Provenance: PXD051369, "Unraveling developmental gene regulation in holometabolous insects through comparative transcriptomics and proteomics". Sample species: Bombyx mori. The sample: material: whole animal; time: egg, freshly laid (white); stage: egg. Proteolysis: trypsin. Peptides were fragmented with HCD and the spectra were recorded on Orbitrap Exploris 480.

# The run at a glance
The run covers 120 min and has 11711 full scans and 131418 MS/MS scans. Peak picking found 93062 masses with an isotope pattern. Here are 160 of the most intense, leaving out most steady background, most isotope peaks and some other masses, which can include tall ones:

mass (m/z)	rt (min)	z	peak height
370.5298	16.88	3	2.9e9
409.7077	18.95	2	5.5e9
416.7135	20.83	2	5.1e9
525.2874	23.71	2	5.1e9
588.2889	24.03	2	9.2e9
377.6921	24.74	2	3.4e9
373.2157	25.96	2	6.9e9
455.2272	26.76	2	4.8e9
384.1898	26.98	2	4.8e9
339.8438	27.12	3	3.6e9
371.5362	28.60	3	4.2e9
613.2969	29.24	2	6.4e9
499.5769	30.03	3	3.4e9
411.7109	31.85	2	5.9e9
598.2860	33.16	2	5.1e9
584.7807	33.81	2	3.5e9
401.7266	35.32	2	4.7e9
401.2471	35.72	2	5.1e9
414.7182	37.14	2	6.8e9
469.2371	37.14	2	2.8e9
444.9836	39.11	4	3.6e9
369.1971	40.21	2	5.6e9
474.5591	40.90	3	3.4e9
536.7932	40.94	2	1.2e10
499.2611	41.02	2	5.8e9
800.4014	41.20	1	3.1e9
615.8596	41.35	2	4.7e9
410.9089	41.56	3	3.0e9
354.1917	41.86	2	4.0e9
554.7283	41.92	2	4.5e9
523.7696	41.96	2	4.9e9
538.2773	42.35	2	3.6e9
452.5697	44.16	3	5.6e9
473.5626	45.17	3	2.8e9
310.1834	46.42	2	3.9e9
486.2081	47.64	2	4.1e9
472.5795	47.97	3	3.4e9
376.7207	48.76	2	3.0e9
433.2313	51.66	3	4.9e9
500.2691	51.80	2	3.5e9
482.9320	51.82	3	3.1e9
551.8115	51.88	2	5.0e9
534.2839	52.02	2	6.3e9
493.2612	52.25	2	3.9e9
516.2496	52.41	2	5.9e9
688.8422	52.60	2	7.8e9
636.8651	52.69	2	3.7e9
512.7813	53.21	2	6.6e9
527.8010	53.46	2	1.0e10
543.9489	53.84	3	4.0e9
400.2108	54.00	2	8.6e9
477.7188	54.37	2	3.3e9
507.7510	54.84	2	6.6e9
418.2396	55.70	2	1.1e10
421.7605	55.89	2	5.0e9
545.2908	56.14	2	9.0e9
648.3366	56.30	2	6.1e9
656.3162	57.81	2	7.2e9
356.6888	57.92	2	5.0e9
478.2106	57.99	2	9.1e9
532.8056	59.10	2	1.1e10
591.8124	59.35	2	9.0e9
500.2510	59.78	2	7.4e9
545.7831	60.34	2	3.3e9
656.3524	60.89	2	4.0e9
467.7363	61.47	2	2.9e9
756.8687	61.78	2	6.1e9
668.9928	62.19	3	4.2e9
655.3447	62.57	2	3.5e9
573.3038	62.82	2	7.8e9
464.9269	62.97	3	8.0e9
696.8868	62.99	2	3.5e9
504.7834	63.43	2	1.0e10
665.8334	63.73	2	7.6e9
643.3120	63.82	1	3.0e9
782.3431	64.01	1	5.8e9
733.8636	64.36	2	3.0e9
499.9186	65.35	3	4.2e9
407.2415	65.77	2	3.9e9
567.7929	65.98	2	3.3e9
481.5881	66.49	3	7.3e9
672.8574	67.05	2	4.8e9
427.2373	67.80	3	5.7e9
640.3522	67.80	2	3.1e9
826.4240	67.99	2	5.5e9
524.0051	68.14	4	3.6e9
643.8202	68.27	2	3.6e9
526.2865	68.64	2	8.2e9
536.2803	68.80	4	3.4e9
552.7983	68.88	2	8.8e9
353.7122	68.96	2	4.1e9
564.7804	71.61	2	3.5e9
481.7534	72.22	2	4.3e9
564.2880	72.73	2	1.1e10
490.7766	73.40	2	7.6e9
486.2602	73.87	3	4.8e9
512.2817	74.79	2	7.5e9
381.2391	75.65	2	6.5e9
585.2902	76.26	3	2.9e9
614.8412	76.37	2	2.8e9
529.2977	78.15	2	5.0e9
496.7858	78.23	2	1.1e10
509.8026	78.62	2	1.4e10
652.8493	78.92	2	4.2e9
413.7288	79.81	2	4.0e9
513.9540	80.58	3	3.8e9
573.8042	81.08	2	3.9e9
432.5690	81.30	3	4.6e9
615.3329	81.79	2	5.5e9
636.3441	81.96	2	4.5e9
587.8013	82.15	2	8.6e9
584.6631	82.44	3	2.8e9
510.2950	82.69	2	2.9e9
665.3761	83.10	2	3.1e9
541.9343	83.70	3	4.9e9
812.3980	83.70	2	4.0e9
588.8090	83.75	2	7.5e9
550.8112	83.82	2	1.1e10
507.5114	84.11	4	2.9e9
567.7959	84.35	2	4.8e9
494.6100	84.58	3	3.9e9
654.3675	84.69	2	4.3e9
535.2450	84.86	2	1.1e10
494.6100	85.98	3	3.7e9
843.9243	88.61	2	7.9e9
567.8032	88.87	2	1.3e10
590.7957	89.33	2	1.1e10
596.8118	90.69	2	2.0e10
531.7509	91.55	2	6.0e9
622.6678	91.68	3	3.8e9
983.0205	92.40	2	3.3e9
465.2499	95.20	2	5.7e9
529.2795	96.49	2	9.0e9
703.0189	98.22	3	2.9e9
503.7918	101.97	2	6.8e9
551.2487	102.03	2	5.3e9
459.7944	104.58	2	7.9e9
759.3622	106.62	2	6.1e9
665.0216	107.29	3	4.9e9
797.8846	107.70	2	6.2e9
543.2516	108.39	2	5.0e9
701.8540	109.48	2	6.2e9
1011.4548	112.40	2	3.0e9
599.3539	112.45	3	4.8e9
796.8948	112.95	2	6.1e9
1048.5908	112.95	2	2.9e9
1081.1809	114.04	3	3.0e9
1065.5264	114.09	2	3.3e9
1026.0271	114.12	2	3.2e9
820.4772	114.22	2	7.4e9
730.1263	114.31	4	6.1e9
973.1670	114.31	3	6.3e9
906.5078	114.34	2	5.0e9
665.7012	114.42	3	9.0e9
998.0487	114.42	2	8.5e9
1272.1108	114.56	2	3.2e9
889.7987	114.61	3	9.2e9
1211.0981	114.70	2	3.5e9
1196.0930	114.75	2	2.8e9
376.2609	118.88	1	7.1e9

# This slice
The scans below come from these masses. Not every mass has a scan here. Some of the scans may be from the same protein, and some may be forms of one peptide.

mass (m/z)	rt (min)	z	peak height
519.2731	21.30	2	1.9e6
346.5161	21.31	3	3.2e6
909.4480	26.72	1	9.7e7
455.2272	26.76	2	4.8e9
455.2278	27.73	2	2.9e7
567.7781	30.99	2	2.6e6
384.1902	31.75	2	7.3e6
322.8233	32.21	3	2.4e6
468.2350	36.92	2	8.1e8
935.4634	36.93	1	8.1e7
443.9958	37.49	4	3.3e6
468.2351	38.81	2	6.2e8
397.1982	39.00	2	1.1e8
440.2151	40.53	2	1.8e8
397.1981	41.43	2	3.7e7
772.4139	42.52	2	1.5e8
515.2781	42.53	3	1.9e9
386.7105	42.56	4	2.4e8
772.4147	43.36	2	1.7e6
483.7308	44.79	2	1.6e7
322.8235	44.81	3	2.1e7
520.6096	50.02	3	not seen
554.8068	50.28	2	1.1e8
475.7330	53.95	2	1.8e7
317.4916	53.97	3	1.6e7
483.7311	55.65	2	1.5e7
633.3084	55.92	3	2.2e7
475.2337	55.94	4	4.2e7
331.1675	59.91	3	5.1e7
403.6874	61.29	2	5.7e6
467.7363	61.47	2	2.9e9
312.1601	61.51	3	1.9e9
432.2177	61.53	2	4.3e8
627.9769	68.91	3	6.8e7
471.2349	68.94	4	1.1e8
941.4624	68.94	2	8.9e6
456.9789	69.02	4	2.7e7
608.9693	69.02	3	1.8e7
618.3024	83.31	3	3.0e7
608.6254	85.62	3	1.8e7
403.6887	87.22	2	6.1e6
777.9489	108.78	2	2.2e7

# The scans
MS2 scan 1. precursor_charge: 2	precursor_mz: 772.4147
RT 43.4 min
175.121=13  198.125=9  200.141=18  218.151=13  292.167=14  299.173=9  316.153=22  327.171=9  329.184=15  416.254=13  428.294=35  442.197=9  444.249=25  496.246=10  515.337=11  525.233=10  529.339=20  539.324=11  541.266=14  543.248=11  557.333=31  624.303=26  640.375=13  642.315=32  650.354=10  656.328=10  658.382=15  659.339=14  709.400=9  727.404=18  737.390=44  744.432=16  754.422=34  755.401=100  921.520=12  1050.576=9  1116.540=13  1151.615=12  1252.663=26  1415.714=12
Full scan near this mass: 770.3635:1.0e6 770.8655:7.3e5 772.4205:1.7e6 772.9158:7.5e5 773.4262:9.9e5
Annotated peaks: 218.151 [y2], 428.294 [y4], 921.520 [y8], 1050.576 [y9], 1151.615 [y10], 1252.663 [y11], 1415.714 [y12], 292.167 [b2], 1116.540 [b9], 200.141 [y2-H2O]
Possible identities:
* KYTTELENHPLAK: 99%

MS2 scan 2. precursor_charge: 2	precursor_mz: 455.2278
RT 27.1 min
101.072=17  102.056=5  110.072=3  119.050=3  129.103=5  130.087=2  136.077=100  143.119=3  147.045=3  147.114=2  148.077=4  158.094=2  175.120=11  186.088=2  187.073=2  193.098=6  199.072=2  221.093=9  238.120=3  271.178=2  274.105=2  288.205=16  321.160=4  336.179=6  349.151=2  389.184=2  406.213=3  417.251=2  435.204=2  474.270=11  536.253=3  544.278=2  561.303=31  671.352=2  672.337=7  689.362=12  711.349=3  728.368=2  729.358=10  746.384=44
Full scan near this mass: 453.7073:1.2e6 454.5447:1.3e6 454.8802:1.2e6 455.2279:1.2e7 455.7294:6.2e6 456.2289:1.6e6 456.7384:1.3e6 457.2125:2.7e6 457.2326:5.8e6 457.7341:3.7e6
Annotated peaks: 175.120 [y1], 288.205 [y2], 417.251 [y3], 474.270 [y4], 561.303 [y5], 689.362 [y6], 746.384 [y7], 221.093 [b2], 349.151 [b3], 158.094 [y1-NH3], 271.178 [y2-NH3], 544.278 [y5-NH3], 671.352 [y6-H2O], 672.337 [y6-NH3], 336.179 [y6-H2O^2], 728.368 [y7-H2O], 729.358 [y7-NH3], 193.098 [a2], 321.160 [a3], 186.088 [internal-GQ], 187.073 [internal-GE], 274.105 [internal-SGE], 101.072 [immonium Q], 102.056 [immonium E], 136.077 [immonium Y]
Possible identities:
* YGQSGEIR: 99%

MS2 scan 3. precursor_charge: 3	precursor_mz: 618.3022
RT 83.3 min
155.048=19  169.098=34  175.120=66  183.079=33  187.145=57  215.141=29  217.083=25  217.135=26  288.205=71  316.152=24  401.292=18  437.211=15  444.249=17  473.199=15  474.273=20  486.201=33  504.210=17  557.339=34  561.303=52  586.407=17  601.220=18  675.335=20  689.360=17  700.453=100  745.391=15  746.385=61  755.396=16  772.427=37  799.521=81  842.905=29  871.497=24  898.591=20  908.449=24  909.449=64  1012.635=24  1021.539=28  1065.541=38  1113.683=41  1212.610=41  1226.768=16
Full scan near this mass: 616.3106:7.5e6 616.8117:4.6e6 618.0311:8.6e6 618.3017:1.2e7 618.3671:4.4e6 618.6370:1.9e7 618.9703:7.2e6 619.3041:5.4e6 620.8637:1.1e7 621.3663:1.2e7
Relative to scan 2, the neutral mass is about 943.44 Da heavier. Shared peaks include that scan's y1, y2, y4, y5, y6 and y7.
Annotated peaks: 175.120 [y1], 288.205 [y2], 474.273 [y4], 561.303 [y5], 689.360 [y6], 746.385 [y7], 909.449 [y8], 1065.541 [y9], 1212.610 [y10], 675.335 [y11^2], 842.905 [y14^2], 169.098 [b2], 473.199 [internal-FGMH]
Possible identities:
* APFGMHFK[+27.9949]YGQSGEIR: 90%

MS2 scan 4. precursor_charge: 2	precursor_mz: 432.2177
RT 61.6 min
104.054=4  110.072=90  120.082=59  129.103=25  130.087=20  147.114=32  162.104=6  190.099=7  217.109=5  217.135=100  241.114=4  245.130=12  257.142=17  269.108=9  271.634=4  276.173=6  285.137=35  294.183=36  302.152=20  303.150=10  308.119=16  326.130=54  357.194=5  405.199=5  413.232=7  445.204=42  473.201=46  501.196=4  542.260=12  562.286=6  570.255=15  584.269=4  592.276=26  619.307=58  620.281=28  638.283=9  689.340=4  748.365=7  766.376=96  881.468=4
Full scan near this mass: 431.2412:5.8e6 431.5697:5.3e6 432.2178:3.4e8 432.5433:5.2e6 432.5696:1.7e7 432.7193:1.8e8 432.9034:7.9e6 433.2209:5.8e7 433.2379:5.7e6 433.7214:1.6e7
Annotated peaks: 147.114 [y1], 294.183 [y2], 562.286 [y4], 619.307 [y5], 766.376 [y6], 245.130 [b2], 302.152 [b3], 570.255 [b5], 129.103 [y1-H2O], 130.087 [y1-NH3], 276.173 [y2-H2O], 413.232 [y3-H2O], 217.135 [a2], 542.260 [a5], 241.114 [internal-MH-CO], 257.142 [internal-HF-CO], 269.108 [internal-MH], 285.137 [internal-HF], 326.130 [internal-GMH], 473.201 [internal-FGMH], 104.054 [immonium M], 110.072 [immonium H], 120.082 [immonium F]
Possible identities:
* PFGMHFK: 98%

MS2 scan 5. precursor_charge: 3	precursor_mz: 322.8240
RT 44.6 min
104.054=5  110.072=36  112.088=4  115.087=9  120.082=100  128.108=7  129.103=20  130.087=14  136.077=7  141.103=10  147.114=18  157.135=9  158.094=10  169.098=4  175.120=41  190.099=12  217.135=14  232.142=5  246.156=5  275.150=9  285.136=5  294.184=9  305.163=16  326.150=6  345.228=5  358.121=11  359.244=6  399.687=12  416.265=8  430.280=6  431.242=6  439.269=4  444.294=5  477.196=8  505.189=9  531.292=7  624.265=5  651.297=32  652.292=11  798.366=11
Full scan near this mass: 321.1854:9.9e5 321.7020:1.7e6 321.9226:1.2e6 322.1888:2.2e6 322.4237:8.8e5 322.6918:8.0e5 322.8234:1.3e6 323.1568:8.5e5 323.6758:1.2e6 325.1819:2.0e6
Annotated peaks: 147.114 [y1], 294.184 [y2], 431.242 [y3], 651.297 [y5], 326.150 [y5^2], 798.366 [y6], 399.687 [y6^2], 169.098 [b2], 129.103 [y1-H2O], 130.087 [y1-NH3], 141.103 [a2], 285.136 [internal-HF], 358.121 [internal-GM[+31.9898]H], 505.189 [internal-FGM[+31.9898]H], 104.054 [immonium M], 110.072 [immonium H], 120.082 [immonium F]
Possible identities:
* APFGM[+31.9898]HFK: 90%

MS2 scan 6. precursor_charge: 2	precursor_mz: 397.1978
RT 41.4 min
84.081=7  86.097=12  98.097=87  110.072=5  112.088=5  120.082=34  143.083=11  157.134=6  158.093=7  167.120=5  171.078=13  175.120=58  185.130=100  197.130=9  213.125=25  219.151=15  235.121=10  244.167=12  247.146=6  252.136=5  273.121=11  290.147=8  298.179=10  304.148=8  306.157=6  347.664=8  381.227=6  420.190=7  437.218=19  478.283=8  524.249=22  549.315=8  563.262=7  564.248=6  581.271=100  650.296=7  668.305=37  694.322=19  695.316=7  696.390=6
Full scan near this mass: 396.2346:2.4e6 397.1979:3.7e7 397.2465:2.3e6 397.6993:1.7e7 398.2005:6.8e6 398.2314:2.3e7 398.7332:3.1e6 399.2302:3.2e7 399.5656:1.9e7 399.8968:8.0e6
Annotated peaks: 175.120 [y1], 290.147 [y2], 437.218 [y3], 524.249 [y4], 581.271 [y5], 668.305 [y6], 213.125 [b2], 158.093 [y1-NH3], 273.121 [y2-NH3], 420.190 [y3-NH3], 563.262 [y5-H2O], 564.248 [y5-NH3], 650.296 [y6-H2O], 252.136 [b3-H2O], 98.097 [a1], 185.130 [a2], 112.088 [immonium R-NH3], 120.082 [immonium F]
Possible identities:
* [+26.0157]-VSGSFDR: 80%

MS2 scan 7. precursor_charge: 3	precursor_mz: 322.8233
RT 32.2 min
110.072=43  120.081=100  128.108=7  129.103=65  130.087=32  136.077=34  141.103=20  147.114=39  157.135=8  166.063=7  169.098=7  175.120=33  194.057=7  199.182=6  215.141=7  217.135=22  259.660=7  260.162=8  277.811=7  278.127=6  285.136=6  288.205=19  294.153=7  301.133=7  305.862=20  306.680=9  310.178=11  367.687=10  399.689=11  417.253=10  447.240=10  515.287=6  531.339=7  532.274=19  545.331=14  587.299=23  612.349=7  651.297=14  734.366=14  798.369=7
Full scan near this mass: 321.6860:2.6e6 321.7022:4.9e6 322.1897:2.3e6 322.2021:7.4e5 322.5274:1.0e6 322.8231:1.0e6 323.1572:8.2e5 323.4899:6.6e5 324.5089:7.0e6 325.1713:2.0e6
Annotated peaks: 147.114 [y1], 447.240 [y3], 651.297 [y5], 798.369 [y6], 399.689 [y6^2], 169.098 [b2], 129.103 [y1-H2O], 130.087 [y1-NH3], 587.299 [y5-CH4SO], 734.366 [y6-CH4SO], 367.687 [y6-CH4SO^2], 141.103 [a2], 301.133 [internal-H[+15.9949]F], 110.072 [immonium H], 120.081 [immonium F]
Possible identities:
* APFGM[+15.9949]H[+15.9949]FK: 40%

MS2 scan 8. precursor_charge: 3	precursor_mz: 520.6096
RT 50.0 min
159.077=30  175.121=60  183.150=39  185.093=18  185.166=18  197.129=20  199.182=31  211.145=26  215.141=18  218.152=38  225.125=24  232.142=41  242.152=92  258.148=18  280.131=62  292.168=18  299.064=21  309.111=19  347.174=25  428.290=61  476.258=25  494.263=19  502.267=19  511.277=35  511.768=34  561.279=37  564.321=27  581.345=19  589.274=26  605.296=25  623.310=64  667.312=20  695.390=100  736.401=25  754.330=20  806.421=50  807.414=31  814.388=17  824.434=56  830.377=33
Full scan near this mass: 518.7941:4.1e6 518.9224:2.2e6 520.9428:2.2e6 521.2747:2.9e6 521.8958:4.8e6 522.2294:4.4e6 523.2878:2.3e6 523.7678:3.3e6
Compared with scan 1, this peptide measures about 15.99 Da heavier. Shared peaks include that scan's b2, y2 and y4.
Annotated peaks: 218.152 [y2], 428.290 [y4], 581.345 [y5], 695.390 [y6], 824.434 [y7], 292.168 [b2], 494.263 [b4], 623.310 [b5], 736.401 [b6], 564.321 [y5-NH3], 806.421 [y7-H2O], 807.414 [y7-NH3], 476.258 [b4-H2O], 605.296 [b5-H2O], 183.150 [internal-PL-CO], 211.145 [internal-PL]
Possible identities:
* KYTTELENH[+15.9949]PLAK: 75%

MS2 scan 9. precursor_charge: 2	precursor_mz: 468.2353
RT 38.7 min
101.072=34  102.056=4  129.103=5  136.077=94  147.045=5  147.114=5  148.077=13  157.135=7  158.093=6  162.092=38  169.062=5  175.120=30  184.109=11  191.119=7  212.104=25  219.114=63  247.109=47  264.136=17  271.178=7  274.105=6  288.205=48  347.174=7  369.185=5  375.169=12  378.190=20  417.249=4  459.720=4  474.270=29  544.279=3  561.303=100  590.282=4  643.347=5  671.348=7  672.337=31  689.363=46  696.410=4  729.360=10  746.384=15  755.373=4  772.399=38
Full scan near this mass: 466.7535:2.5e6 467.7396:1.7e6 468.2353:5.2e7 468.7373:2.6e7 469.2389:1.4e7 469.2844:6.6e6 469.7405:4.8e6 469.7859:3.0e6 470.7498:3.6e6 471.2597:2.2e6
Against scan 2, the neutral mass is about 26.01 Da heavier. Recurring here: that scan's y1, y2, y3, y4, y5, y6 and y7. Shifted by that mass: scan 2's b2 to 247.109, b3 to 375.169.
Annotated peaks: 175.120 [y1], 288.205 [y2], 417.249 [y3], 474.270 [y4], 561.303 [y5], 689.363 [y6], 746.384 [y7], 247.109 [b2], 375.169 [b3], 158.093 [y1-NH3], 271.178 [y2-NH3], 544.279 [y5-NH3], 671.348 [y6-H2O], 672.337 [y6-NH3], 729.360 [y7-NH3], 162.092 [a1], 219.114 [a2], 347.174 [a3], 459.720 [precursor-NH3^2], 274.105 [internal-SGE], 101.072 [immonium Q], 102.056 [immonium E], 136.077 [immonium Y]
Possible identities:
* [+26.0157]-YGQSGEIR: 75%

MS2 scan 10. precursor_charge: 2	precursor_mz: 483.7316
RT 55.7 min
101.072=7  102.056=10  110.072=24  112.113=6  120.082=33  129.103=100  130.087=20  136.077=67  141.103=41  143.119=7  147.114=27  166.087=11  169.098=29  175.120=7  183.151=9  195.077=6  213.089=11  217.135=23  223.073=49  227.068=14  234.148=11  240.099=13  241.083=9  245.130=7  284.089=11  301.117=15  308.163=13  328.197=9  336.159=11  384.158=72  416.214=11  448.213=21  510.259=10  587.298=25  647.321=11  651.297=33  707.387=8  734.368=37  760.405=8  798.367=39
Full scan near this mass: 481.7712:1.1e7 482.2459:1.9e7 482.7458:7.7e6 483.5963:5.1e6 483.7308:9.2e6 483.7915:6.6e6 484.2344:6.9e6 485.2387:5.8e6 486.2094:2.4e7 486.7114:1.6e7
Same neutral mass as scan 5, at another charge, but 11 min later. A modification may sit on another residue here, which would move the fragments between the two sites. Shared peaks include scan 5's b2, y1, y5 and y6.
Annotated peaks: 147.114 [y1], 651.297 [y5], 798.367 [y6], 448.213 [y7^2], 169.098 [b2], 129.103 [y1-H2O], 130.087 [y1-NH3], 587.298 [y5-CH4SO], 734.368 [y6-CH4SO], 416.214 [y7-CH4SO^2], 141.103 [a2], 110.072 [immonium H], 120.082 [immonium F]
Possible identities:
* APFGM[+15.9949]H[+15.9949]FK: 70%

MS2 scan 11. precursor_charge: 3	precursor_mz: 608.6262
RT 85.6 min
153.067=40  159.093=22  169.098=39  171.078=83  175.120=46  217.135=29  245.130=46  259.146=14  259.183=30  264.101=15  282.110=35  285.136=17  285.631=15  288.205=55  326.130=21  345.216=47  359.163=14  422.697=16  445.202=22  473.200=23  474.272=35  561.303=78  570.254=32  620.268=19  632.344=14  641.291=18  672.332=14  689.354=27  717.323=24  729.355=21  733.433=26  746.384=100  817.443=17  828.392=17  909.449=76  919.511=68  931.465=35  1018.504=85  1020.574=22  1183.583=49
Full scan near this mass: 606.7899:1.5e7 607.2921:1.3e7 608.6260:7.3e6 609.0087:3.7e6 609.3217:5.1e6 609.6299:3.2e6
Annotated peaks: no ion series assigned
Possible identities: no confident match

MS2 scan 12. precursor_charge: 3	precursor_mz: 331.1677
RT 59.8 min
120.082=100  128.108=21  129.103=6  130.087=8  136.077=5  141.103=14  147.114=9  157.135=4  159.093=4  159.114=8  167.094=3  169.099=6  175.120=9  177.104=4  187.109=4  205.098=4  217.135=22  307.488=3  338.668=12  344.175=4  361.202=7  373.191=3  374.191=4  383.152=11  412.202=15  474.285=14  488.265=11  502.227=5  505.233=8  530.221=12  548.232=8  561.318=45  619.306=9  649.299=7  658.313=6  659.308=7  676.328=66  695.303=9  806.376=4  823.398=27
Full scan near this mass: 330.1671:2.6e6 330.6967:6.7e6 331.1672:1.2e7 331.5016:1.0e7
Against scan 5, the neutral mass is about 25.03 Da heavier. Shared peaks include that scan's b2 and y1. Moved by the same mass, divided by the ion's charge: scan 5's y5 to 676.328, y5^2 to 338.668, y6 to 823.398, y6^2 to 412.202.
Annotated peaks: 147.114 [y1], 488.265 [y3], 619.306 [y4], 676.328 [y5], 338.668 [y5^2], 823.398 [y6], 412.202 [y6^2], 307.488 [y7^3], 169.099 [b2], 373.191 [b4], 129.103 [y1-H2O], 130.087 [y1-NH3], 659.308 [y5-NH3], 806.376 [y6-NH3], 141.103 [a2], 177.104 [internal-FG-CO], 205.098 [internal-FG], 383.152 [internal-GMH[+57.0215]], 530.221 [internal-FGMH[+57.0215]], 120.082 [immonium F]
Possible identities:
* APFGMH[+57.0215]FK: 75%

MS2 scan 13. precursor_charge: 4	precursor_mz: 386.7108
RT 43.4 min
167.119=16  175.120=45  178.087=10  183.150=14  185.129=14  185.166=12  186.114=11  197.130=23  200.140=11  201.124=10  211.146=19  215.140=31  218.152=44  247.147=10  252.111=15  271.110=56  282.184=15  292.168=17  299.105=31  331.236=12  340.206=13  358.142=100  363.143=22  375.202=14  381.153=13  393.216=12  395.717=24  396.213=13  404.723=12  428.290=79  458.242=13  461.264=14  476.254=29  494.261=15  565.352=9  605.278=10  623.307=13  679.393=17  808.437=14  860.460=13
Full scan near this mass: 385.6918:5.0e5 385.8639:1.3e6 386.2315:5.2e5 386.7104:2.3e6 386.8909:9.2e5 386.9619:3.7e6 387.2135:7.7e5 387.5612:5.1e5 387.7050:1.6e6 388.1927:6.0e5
The same neutral mass as scan 1, in a different charge state and at about the same time. Shared peaks include scan 1's b2, y2 and y4.
Annotated peaks: 218.152 [y2], 331.236 [y3], 428.290 [y4], 565.352 [y5], 679.393 [y6], 808.437 [y7], 404.723 [y7^2], 461.264 [y8^2], 292.168 [b2], 393.216 [b3], 494.261 [b4], 623.307 [b5], 200.140 [y2-H2O], 201.124 [y2-NH3], 395.717 [y7-H2O^2], 396.213 [y7-NH3^2], 375.202 [b3-H2O], 476.254 [b4-H2O], 183.150 [internal-PL-CO], 185.129 [internal-LA], 211.146 [internal-PL], 252.111 [internal-NH], 282.184 [internal-PLA], 363.143 [internal-ENH-H2O], 381.153 [internal-ENH]
Possible identities:
* KYTTELENHPLAK: 99%

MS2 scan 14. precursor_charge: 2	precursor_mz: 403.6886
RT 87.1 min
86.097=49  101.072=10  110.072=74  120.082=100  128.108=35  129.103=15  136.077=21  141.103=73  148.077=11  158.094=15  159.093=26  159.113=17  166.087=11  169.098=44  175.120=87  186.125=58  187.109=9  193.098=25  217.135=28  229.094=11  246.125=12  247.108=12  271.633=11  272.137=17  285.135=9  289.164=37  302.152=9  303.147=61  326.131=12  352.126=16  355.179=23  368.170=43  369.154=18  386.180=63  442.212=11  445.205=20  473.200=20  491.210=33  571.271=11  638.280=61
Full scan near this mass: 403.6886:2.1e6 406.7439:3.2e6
Relative to scan 5, the neutral mass is about 160.09 Da lighter. Recurring here: that scan's b2. Moved by the same mass: that scan's y5 to 491.210 (y4 here), y6 to 638.280 (y5 here).
Annotated peaks: 166.087 [y1], 303.147 [y2], 491.210 [y4], 638.280 [y5], 368.170 [y6^2], 169.098 [b2], 148.077 [y1-H2O], 285.135 [y2-H2O], 473.200 [y4-H2O], 355.179 [b4-H2O], 141.103 [a2], 302.152 [internal-PFG], 326.131 [internal-GMH], 110.072 [immonium H], 120.082 [immonium F]
Possible identities:
* APFGMHF: 98%

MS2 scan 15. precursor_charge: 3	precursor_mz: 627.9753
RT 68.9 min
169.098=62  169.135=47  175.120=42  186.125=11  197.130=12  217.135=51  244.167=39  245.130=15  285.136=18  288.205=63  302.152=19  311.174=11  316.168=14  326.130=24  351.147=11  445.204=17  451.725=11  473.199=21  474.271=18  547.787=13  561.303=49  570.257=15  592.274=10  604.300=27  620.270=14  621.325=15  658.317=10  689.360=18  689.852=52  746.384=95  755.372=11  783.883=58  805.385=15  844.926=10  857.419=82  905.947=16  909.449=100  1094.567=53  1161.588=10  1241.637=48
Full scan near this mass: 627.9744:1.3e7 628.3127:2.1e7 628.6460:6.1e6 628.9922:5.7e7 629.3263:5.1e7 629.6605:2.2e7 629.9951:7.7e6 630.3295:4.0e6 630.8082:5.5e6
Compared with scan 3, this peptide measures about 29.02 Da heavier. The peaks in common include that scan's b2, y1, y2, y4, y5, y6, y7 and y8. Shifted by that mass, divided by the ion's charge: scan 3's y9 to 1094.567, y10 to 1241.637, y11^2 to 689.852, y14^2 to 857.419.
Annotated peaks: 175.120 [y1], 288.205 [y2], 474.271 [y4], 561.303 [y5], 689.360 [y6], 746.384 [y7], 909.449 [y8], 1094.567 [y9], 547.787 [y9^2], 1241.637 [y10], 621.325 [y10^2], 689.852 [y11^2], 755.372 [y12^2], 783.883 [y13^2], 857.419 [y14^2], 905.947 [y15^2], 604.300 [y15^3], 169.098 [b2], 316.168 [b3], 217.135 [internal-PF-CO], 245.130 [internal-PF], 285.136 [internal-HF], 302.152 [internal-PFG], 326.130 [internal-GMH], 473.199 [internal-FGMH], 570.257 [internal-PFGMH]
Possible identities:
* APFGMHFK[+57.0215]YGQSGEIR: 90%

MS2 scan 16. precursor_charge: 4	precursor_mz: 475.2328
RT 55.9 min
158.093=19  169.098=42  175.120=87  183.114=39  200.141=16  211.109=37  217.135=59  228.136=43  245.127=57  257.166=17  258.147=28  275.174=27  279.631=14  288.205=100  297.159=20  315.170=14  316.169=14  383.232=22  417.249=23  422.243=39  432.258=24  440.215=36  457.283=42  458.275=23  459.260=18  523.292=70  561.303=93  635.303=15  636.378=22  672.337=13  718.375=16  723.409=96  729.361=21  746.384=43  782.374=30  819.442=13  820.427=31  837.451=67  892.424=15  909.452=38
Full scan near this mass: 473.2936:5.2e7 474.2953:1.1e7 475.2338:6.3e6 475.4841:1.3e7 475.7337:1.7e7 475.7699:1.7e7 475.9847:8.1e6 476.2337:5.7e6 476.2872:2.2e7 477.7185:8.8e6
Annotated peaks: 175.120 [y1], 288.205 [y2], 417.249 [y3], 561.303 [y5], 746.384 [y7], 909.452 [y8], 169.098 [b2], 316.169 [b3], 158.093 [y1-NH3], 672.337 [y6-NH3], 729.361 [y7-NH3], 892.424 [y8-NH3]
Possible identities:
* APFGM[+15.9949]HFK[+57.0215]YGQSGEIR: 35%
* APFGM[+15.9949]H[+57.0215]FKYGQSGEIR: 25%
* [+57.0215]-APFGM[+15.9949]HFKYGQSGEIR: 5%
* APFGMH[+15.9949]FK[+57.0215]YGQSGEIR: 5%

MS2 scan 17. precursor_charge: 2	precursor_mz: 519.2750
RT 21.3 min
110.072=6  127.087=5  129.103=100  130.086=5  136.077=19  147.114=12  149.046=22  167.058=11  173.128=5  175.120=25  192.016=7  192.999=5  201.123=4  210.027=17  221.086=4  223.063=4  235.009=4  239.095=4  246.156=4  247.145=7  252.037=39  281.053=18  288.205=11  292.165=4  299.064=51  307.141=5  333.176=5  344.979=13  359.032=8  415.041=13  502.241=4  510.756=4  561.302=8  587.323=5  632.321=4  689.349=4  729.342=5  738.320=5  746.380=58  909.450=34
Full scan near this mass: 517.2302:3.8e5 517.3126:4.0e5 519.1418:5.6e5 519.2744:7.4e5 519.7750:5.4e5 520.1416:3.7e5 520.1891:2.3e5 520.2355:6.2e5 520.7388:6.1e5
Against scan 2, the neutral mass is about 128.09 Da heavier. Shared peaks include that scan's y1, y2, y5, y6 and y7.
Annotated peaks: 175.120 [y1], 288.205 [y2], 561.302 [y5], 689.349 [y6], 746.380 [y7], 909.450 [y8], 292.165 [b2], 510.756 [precursor-NH3^2], 136.077 [immonium Y]
Possible identities:
* KYGQSGEIR: 99%

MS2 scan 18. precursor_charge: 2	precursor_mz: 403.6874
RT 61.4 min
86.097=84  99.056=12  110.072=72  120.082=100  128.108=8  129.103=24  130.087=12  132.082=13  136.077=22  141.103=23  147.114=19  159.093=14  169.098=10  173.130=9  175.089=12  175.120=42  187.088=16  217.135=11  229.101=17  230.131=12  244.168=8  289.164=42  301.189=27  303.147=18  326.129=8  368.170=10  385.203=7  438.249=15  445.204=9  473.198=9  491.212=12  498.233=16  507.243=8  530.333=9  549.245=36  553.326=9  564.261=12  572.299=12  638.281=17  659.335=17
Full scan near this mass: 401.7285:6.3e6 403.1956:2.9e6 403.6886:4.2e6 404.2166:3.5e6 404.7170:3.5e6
Same precursor as scan 14, but 26 min earlier. The peaks in common include that scan's b2, y2, y4, y5 and y6^2.
Annotated peaks: 303.147 [y2], 491.212 [y4], 638.281 [y5], 368.170 [y6^2], 169.098 [b2], 473.198 [y4-H2O], 141.103 [a2], 326.129 [internal-GMH], 110.072 [immonium H], 120.082 [immonium F]
Possible identities:
* APFGMHF: 75%

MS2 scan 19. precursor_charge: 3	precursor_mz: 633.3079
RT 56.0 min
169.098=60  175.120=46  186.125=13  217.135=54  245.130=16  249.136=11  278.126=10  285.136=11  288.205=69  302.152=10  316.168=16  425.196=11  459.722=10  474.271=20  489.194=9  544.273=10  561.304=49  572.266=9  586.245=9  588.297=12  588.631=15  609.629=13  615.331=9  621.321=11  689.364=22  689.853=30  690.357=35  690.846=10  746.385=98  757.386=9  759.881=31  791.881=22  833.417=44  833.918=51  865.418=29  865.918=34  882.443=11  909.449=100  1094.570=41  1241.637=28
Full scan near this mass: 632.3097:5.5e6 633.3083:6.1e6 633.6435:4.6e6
Against scan 15, the neutral mass is about 16.00 Da heavier. Recurring here: that scan's y5, y6, y7, y8, y9, y10, y10^2 and y11^2. Moved by the same mass, divided by the ion's charge: that scan's y13^2 to 791.881, y14^2 to 865.418, y15^3 to 609.629.
Annotated peaks: 175.120 [y1], 288.205 [y2], 474.271 [y4], 561.304 [y5], 689.364 [y6], 746.385 [y7], 909.449 [y8], 1094.570 [y9], 1241.637 [y10], 621.321 [y10^2], 689.853 [y11^2], 791.881 [y13^2], 865.418 [y14^2], 609.629 [y15^3], 169.098 [b2], 316.168 [b3], 544.273 [y5-NH3], 759.881 [y13-CH4SO^2], 833.417 [y14-CH4SO^2], 217.135 [internal-PF-CO], 245.130 [internal-PF], 285.136 [internal-HF], 302.152 [internal-PFG], 489.194 [internal-FGM[+15.9949]H], 586.245 [internal-PFGM[+15.9949]H], 690.357 [y11^2 isotope], 833.918 [y14-CH4SO^2 isotope], 865.918 [y14^2 isotope]
Possible identities:
* APFGM[+15.9949]HFK[+57.0215]YGQSGEIR: 90%

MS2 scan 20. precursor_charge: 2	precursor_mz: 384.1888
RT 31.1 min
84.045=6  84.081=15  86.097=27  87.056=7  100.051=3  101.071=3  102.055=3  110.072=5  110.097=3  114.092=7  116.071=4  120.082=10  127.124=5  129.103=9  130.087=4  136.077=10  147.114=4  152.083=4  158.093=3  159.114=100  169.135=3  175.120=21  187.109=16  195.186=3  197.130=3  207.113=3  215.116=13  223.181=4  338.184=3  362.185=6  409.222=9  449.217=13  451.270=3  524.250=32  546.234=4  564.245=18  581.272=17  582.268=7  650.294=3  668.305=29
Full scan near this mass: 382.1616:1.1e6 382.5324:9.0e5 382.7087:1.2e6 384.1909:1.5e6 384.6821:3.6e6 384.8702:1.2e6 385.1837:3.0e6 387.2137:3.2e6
Annotated peaks: 175.120 [y1], 524.250 [y4], 581.272 [y5], 668.305 [y6], 187.109 [b2], 158.093 [y1-NH3], 564.245 [y5-NH3], 650.294 [y6-H2O], 159.114 [a2], 120.082 [immonium F]
Possible identities:
* VSGSFDR: 99%

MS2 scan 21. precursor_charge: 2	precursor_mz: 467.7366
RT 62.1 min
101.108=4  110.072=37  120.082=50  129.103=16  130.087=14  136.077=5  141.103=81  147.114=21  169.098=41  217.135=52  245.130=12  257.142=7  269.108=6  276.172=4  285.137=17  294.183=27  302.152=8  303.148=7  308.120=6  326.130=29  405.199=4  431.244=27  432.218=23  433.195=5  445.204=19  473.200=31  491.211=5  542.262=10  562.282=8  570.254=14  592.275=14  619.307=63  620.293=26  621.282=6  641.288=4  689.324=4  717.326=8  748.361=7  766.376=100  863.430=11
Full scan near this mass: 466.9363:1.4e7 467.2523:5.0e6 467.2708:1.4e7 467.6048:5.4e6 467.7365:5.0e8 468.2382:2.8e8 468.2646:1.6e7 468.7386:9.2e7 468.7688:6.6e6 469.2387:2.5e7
Relative to scan 5, this peptide measures about 31.99 Da lighter. The peaks in common include that scan's b2, y1, y2 and y3. Moved by the same mass: scan 5's y5 to 619.307, y6 to 766.376.
Annotated peaks: 147.114 [y1], 294.183 [y2], 431.244 [y3], 562.282 [y4], 619.307 [y5], 766.376 [y6], 863.430 [y7], 432.218 [y7^2], 169.098 [b2], 641.288 [b6], 129.103 [y1-H2O], 130.087 [y1-NH3], 276.172 [y2-H2O], 141.103 [a2], 217.135 [internal-PF-CO], 245.130 [internal-PF], 257.142 [internal-HF-CO], 269.108 [internal-MH], 285.137 [internal-HF], 302.152 [internal-PFG], 326.130 [internal-GMH], 433.195 [internal-PFGM], 473.200 [internal-FGMH], 570.254 [internal-PFGMH], 717.326 [internal-PFGMHF], 101.108 [immonium K], 110.072 [immonium H], 120.082 [immonium F]
Possible identities:
* APFGMHFK: 99%

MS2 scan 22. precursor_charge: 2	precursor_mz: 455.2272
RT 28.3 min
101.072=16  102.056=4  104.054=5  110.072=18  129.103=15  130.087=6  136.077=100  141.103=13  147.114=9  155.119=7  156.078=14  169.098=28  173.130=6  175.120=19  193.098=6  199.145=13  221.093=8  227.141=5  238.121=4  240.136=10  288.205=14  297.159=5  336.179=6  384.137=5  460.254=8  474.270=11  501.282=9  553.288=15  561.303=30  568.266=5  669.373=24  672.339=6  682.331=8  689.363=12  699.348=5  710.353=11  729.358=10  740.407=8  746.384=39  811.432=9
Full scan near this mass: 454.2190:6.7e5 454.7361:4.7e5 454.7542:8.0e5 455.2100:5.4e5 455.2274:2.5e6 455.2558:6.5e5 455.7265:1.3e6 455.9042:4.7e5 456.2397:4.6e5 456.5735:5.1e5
Same precursor as scan 2. Recurring here: that scan's b2, y1, y2, y4, y5, y6 and y7.
Annotated peaks: 175.120 [y1], 288.205 [y2], 474.270 [y4], 561.303 [y5], 689.363 [y6], 746.384 [y7], 221.093 [b2], 672.339 [y6-NH3], 336.179 [y6-H2O^2], 729.358 [y7-NH3], 193.098 [a2], 101.072 [immonium Q], 102.056 [immonium E], 136.077 [immonium Y]
Possible identities:
* YGQSGEIR: 99%

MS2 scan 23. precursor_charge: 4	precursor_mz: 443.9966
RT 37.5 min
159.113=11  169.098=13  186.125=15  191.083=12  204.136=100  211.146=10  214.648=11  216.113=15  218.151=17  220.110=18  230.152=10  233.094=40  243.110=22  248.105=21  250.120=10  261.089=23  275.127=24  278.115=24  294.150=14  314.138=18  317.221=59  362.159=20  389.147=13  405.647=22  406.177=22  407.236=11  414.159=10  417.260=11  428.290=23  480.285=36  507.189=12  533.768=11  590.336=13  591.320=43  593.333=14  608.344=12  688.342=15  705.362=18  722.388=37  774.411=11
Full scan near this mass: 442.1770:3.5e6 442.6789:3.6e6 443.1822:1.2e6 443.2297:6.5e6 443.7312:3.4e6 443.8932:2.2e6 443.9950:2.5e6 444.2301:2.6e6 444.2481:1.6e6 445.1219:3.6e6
Annotated peaks: no ion series assigned
Possible identities: unidentified

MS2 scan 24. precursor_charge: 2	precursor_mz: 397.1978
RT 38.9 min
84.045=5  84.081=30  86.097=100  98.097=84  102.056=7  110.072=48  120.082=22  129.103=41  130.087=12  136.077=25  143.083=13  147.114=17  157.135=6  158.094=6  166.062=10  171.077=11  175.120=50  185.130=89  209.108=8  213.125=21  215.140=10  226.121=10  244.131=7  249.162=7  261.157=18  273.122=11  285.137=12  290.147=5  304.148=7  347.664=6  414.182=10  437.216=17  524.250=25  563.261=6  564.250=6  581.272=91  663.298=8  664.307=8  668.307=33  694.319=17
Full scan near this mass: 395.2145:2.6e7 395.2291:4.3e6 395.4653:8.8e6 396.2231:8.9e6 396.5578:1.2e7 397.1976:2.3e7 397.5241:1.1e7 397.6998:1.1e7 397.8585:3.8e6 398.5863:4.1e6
Relative to scan 20, the neutral mass is about 26.02 Da heavier. Shared peaks include scan 20's y1, y4, y5 and y6. Moved by the same mass: that scan's b2 to 213.125.
Annotated peaks: 175.120 [y1], 290.147 [y2], 437.216 [y3], 524.250 [y4], 581.272 [y5], 668.307 [y6], 213.125 [b2], 158.094 [y1-NH3], 273.122 [y2-NH3], 563.261 [y5-H2O], 564.250 [y5-NH3], 98.097 [a1], 185.130 [a2], 120.082 [immonium F]
Possible identities:
* [+26.0157]-VSGSFDR: 65%

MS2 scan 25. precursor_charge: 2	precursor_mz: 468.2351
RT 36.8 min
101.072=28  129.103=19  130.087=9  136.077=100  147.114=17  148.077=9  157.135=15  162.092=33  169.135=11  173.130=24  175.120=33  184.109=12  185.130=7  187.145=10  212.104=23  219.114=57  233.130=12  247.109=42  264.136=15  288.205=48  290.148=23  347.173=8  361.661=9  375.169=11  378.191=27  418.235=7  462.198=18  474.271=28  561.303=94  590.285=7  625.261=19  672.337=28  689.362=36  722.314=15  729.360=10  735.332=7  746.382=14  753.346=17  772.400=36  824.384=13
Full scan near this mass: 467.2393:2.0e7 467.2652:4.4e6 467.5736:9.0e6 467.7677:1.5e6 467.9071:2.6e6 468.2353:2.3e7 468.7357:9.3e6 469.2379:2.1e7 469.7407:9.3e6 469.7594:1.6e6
Against scan 2, the neutral mass is about 26.01 Da heavier. Recurring here: that scan's y1, y2, y4, y5, y6 and y7. Moved by the same mass: scan 2's b2 to 247.109, b3 to 375.169.
Annotated peaks: 175.120 [y1], 288.205 [y2], 474.271 [y4], 561.303 [y5], 689.362 [y6], 746.382 [y7], 247.109 [b2], 375.169 [b3], 462.198 [b4], 672.337 [y6-NH3], 729.360 [y7-NH3], 162.092 [a1], 219.114 [a2], 347.173 [a3], 101.072 [immonium Q], 136.077 [immonium Y]
Possible identities:
* [+26.0157]-YGQSGEIR: 85%

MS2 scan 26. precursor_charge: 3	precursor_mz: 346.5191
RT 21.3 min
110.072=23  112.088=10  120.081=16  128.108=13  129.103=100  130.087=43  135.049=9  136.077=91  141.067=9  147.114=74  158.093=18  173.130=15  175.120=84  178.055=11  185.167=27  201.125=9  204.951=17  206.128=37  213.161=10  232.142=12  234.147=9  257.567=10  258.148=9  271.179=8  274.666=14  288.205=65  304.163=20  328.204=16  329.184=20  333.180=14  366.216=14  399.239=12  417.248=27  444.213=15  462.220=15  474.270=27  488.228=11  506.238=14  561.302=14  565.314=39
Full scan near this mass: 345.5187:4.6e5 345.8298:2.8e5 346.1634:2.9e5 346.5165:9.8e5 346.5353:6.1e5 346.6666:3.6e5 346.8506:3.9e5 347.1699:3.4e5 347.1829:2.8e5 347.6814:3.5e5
Same neutral mass as scan 17, at another charge and at about the same time. The peaks in common include that scan's y1, y2 and y5.
Annotated peaks: 175.120 [y1], 288.205 [y2], 417.248 [y3], 474.270 [y4], 561.302 [y5], 158.093 [y1-NH3], 271.179 [y2-NH3], 399.239 [y3-H2O], 112.088 [immonium R-NH3], 136.077 [immonium Y]
Possible identities:
* KYGQSGEIR: 99%

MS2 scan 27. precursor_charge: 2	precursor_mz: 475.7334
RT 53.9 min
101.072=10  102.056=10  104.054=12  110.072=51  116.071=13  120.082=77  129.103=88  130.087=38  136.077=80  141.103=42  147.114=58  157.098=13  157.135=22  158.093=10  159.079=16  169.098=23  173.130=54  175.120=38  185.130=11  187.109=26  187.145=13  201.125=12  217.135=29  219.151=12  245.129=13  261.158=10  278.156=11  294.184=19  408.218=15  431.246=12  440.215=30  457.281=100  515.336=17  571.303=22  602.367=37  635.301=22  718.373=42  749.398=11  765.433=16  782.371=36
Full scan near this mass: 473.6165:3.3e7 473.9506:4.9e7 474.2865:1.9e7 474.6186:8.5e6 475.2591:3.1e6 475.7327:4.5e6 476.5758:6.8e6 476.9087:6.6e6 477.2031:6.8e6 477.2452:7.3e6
Compared with scan 21, the neutral mass is about 15.99 Da heavier. Recurring here: that scan's b2, y1, y2 and y3. Moved by the same mass, divided by the ion's charge: scan 21's y5 to 635.301, y6 to 782.371, y7^2 to 440.215.
Annotated peaks: 147.114 [y1], 294.184 [y2], 431.246 [y3], 635.301 [y5], 782.371 [y6], 440.215 [y7^2], 169.098 [b2], 129.103 [y1-H2O], 130.087 [y1-NH3], 571.303 [y5-CH4SO], 718.373 [y6-CH4SO], 408.218 [y7-CH4SO^2], 141.103 [a2], 104.054 [immonium M], 110.072 [immonium H], 120.082 [immonium F]
Possible identities:
* APFGM[+15.9949]HFK: 99%

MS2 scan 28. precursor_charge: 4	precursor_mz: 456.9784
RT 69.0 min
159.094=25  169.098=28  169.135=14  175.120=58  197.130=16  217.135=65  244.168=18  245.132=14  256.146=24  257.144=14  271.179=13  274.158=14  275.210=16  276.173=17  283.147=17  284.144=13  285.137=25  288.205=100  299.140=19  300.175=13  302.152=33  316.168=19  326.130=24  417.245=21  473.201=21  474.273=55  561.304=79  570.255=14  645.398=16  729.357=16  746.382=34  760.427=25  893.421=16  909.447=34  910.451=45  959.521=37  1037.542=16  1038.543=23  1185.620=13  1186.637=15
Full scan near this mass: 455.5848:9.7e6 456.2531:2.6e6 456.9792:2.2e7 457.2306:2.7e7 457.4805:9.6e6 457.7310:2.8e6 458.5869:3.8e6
Compared with scan 15, the neutral mass is about 57.02 Da lighter. The peaks in common include scan 15's b2, b3, y1, y2, y4, y5, y7 and y8. Shifted by that mass: that scan's y9 to 1037.542.
Annotated peaks: 175.120 [y1], 288.205 [y2], 417.245 [y3], 474.273 [y4], 561.304 [y5], 746.382 [y7], 909.447 [y8], 1037.542 [y9], 169.098 [b2], 316.168 [b3], 271.179 [y2-NH3], 729.357 [y7-NH3], 217.135 [internal-PF-CO], 245.132 [internal-PF], 276.173 [internal-FK], 285.137 [internal-HF], 302.152 [internal-PFG], 326.130 [internal-GMH], 473.201 [internal-FGMH], 570.255 [internal-PFGMH]
Possible identities:
* APFGMHFKYGQSGEIR: 99%

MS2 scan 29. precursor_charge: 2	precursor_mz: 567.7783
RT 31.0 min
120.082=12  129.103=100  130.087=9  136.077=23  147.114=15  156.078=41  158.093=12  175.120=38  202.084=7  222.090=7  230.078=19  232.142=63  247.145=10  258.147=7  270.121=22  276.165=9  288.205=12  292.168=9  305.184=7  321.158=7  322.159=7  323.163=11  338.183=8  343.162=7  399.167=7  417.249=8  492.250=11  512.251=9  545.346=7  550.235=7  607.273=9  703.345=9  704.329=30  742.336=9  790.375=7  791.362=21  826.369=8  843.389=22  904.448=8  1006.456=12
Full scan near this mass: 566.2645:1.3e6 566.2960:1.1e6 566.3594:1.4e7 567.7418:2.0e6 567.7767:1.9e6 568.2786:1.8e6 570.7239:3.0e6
Relative to scan 13, this peptide measures about 409.27 Da lighter. The peaks in common include that scan's b2. Shifted by that mass: scan 13's y5 to 156.078 (y1 here), y6 to 270.121 (y2 here), y7 to 399.167 (y3 here).
Annotated peaks: 156.078 [y1], 270.121 [y2], 399.167 [y3], 512.251 [y4], 742.336 [y6], 843.389 [y7], 1006.456 [y8], 292.168 [b2], 826.369 [y7-NH3], 136.077 [immonium Y]
Possible identities:
* KYTTELENH: 99%

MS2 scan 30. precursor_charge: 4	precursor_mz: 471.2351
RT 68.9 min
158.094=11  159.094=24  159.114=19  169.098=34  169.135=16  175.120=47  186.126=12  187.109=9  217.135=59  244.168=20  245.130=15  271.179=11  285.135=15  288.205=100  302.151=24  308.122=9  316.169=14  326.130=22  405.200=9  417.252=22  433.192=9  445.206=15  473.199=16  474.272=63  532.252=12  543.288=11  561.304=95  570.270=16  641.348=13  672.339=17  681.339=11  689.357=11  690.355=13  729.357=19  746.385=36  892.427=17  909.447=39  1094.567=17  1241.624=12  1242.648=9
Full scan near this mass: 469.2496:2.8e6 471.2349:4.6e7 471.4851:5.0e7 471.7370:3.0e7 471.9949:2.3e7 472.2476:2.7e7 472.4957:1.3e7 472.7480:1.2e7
The same neutral mass as scan 15, at another charge and at about the same time. Recurring here: that scan's y2, y4, y5, y6, y7, y8, y9 and y10.
Annotated peaks: 175.120 [y1], 288.205 [y2], 417.252 [y3], 474.272 [y4], 561.304 [y5], 689.357 [y6], 746.385 [y7], 909.447 [y8], 1094.567 [y9], 1241.624 [y10], 169.098 [b2], 316.169 [b3], 532.252 [b14^3], 158.094 [y1-NH3], 271.179 [y2-NH3], 543.288 [y5-H2O], 672.339 [y6-NH3], 729.357 [y7-NH3], 892.427 [y8-NH3], 681.339 [y11-NH3^2], 217.135 [internal-PF-CO], 245.130 [internal-PF], 285.135 [internal-HF], 302.151 [internal-PFG], 326.130 [internal-GMH], 433.192 [internal-PFGM], 473.199 [internal-FGMH]
Possible identities:
* APFGMHFK[+57.0215]YGQSGEIR: 75%
* APFGMH[+57.0215]FKYGQSGEIR: 10%

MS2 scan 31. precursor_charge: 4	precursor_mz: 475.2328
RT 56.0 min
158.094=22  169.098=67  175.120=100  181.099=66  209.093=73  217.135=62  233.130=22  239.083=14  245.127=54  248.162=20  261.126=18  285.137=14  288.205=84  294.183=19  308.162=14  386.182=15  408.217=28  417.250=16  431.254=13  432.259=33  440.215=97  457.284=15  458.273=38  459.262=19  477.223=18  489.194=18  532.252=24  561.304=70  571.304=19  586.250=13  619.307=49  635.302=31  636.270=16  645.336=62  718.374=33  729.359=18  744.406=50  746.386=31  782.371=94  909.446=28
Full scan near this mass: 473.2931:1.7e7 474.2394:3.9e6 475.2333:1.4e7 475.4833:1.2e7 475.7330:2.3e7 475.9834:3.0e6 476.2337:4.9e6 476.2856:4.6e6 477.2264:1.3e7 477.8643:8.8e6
Annotated peaks: 175.120 [y1], 288.205 [y2], 417.250 [y3], 561.304 [y5], 746.386 [y7], 909.446 [y8], 169.098 [b2], 158.094 [y1-NH3], 729.359 [y7-NH3], 489.194 [internal-FGM[+15.9949]H], 586.250 [internal-PFGM[+15.9949]H]
Possible identities:
* APFGM[+15.9949]HFK[+57.0215]YGQSGEIR: 20%
* APFGM[+15.9949]H[+57.0215]FKYGQSGEIR: 10%
* [+57.0215]-APFGM[+15.9949]HFKYGQSGEIR: 5%

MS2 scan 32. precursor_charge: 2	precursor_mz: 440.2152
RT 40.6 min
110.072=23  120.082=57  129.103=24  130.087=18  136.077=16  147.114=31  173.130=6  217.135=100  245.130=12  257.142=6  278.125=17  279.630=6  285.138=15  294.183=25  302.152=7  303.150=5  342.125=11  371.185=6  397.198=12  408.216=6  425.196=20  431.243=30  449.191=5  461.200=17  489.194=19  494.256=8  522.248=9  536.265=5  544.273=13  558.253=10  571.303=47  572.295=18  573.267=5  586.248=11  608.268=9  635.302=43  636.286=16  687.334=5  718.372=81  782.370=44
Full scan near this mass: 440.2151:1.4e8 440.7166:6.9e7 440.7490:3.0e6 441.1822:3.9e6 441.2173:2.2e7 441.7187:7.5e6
Compared with scan 4, the neutral mass is about 16.00 Da heavier. Recurring here: scan 4's b2, b3, y1 and y2. Moved by the same mass: scan 4's b5 to 586.248, y5 to 635.302, y6 to 782.370.
Annotated peaks: 147.114 [y1], 294.183 [y2], 431.243 [y3], 635.302 [y5], 782.370 [y6], 245.130 [b2], 302.152 [b3], 449.191 [b4], 586.248 [b5], 129.103 [y1-H2O], 130.087 [y1-NH3], 571.303 [y5-CH4SO], 718.372 [y6-CH4SO], 522.248 [b5-CH4SO], 217.135 [a2], 558.253 [a5], 408.216 [precursor-CH4SO^2], 257.142 [internal-HF-CO], 285.138 [internal-HF], 342.125 [internal-GM[+15.9949]H], 489.194 [internal-FGM[+15.9949]H], 110.072 [immonium H], 120.082 [immonium F]
Possible identities:
* PFGM[+15.9949]HFK: 99%

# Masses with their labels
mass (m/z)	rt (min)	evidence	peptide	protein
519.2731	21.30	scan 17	KYGQSGEIR	VG
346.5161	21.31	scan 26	KYGQSGEIR	VG
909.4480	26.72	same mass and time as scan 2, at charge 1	YGQSGEIR	VG
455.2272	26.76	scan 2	YGQSGEIR	VG
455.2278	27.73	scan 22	YGQSGEIR	VG
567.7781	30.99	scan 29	KYTTELENH	VG
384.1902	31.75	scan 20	VSGSFDR	VG
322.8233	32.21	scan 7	APFGM[+15.9949]H[+15.9949]FK (only a guess)	VG, if the peptide is right
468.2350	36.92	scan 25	[+26.0157]-YGQSGEIR	VG
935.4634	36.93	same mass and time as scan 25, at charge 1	[+26.0157]-YGQSGEIR	VG
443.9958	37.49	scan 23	unlabelled	-
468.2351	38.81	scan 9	[+26.0157]-YGQSGEIR (uncertain)	VG, if the peptide is right
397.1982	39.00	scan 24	[+26.0157]-VSGSFDR (uncertain)	VG, if the peptide is right
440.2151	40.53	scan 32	PFGM[+15.9949]HFK	VG
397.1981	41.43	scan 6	[+26.0157]-VSGSFDR (uncertain)	VG, if the peptide is right
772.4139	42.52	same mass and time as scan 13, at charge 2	KYTTELENHPLAK	VG
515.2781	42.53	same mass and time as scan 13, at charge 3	KYTTELENHPLAK	VG
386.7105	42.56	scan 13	KYTTELENHPLAK	VG
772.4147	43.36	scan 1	KYTTELENHPLAK	VG
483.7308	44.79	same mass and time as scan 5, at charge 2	APFGM[+31.9898]HFK	VG
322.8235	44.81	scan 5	APFGM[+31.9898]HFK	VG
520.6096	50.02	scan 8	KYTTELENH[+15.9949]PLAK (uncertain)	VG, if the peptide is right
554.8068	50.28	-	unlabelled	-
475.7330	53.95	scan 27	APFGM[+15.9949]HFK	VG
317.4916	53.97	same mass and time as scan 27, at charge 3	APFGM[+15.9949]HFK	VG
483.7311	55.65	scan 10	APFGM[+15.9949]H[+15.9949]FK (uncertain)	VG, if the peptide is right
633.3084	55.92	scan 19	APFGM[+15.9949]HFK[+57.0215]YGQSGEIR	VG
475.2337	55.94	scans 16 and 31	APFGM[+15.9949]HFK[+57.0215]YGQSGEIR (only a guess)	VG, if the peptide is right
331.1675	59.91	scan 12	APFGMH[+57.0215]FK (uncertain)	VG, if the peptide is right
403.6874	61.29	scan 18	APFGMHF (uncertain)	VG, if the peptide is right
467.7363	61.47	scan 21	APFGMHFK	VG
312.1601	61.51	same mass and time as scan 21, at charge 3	APFGMHFK	VG
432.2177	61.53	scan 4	PFGMHFK	VG
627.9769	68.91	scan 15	APFGMHFK[+57.0215]YGQSGEIR	VG
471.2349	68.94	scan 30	APFGMHFK[+57.0215]YGQSGEIR (site uncertain)	VG
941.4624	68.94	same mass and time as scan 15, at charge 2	APFGMHFK[+57.0215]YGQSGEIR	VG
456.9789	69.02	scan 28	APFGMHFKYGQSGEIR	VG
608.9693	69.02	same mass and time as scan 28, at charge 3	APFGMHFKYGQSGEIR	VG
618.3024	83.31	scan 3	APFGMHFK[+27.9949]YGQSGEIR	VG
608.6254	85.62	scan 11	unlabelled	-
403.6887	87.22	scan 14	APFGMHF	VG
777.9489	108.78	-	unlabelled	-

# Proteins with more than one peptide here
- Scans 1, 2, 3, 4, 5, 13, 14, 15, 17, 19, 20, 21, 22, 25, 26, 27, 28, 29, 30 and 32: 9 peptides of Vitellogenin (VG, Q27309). These scans cover residues 1276-1298 and 1301-1313 of its 1782 residues. Scans 6, 7, 8, 9, 10, 12, 16, 18, 24 and 31 may belong here too.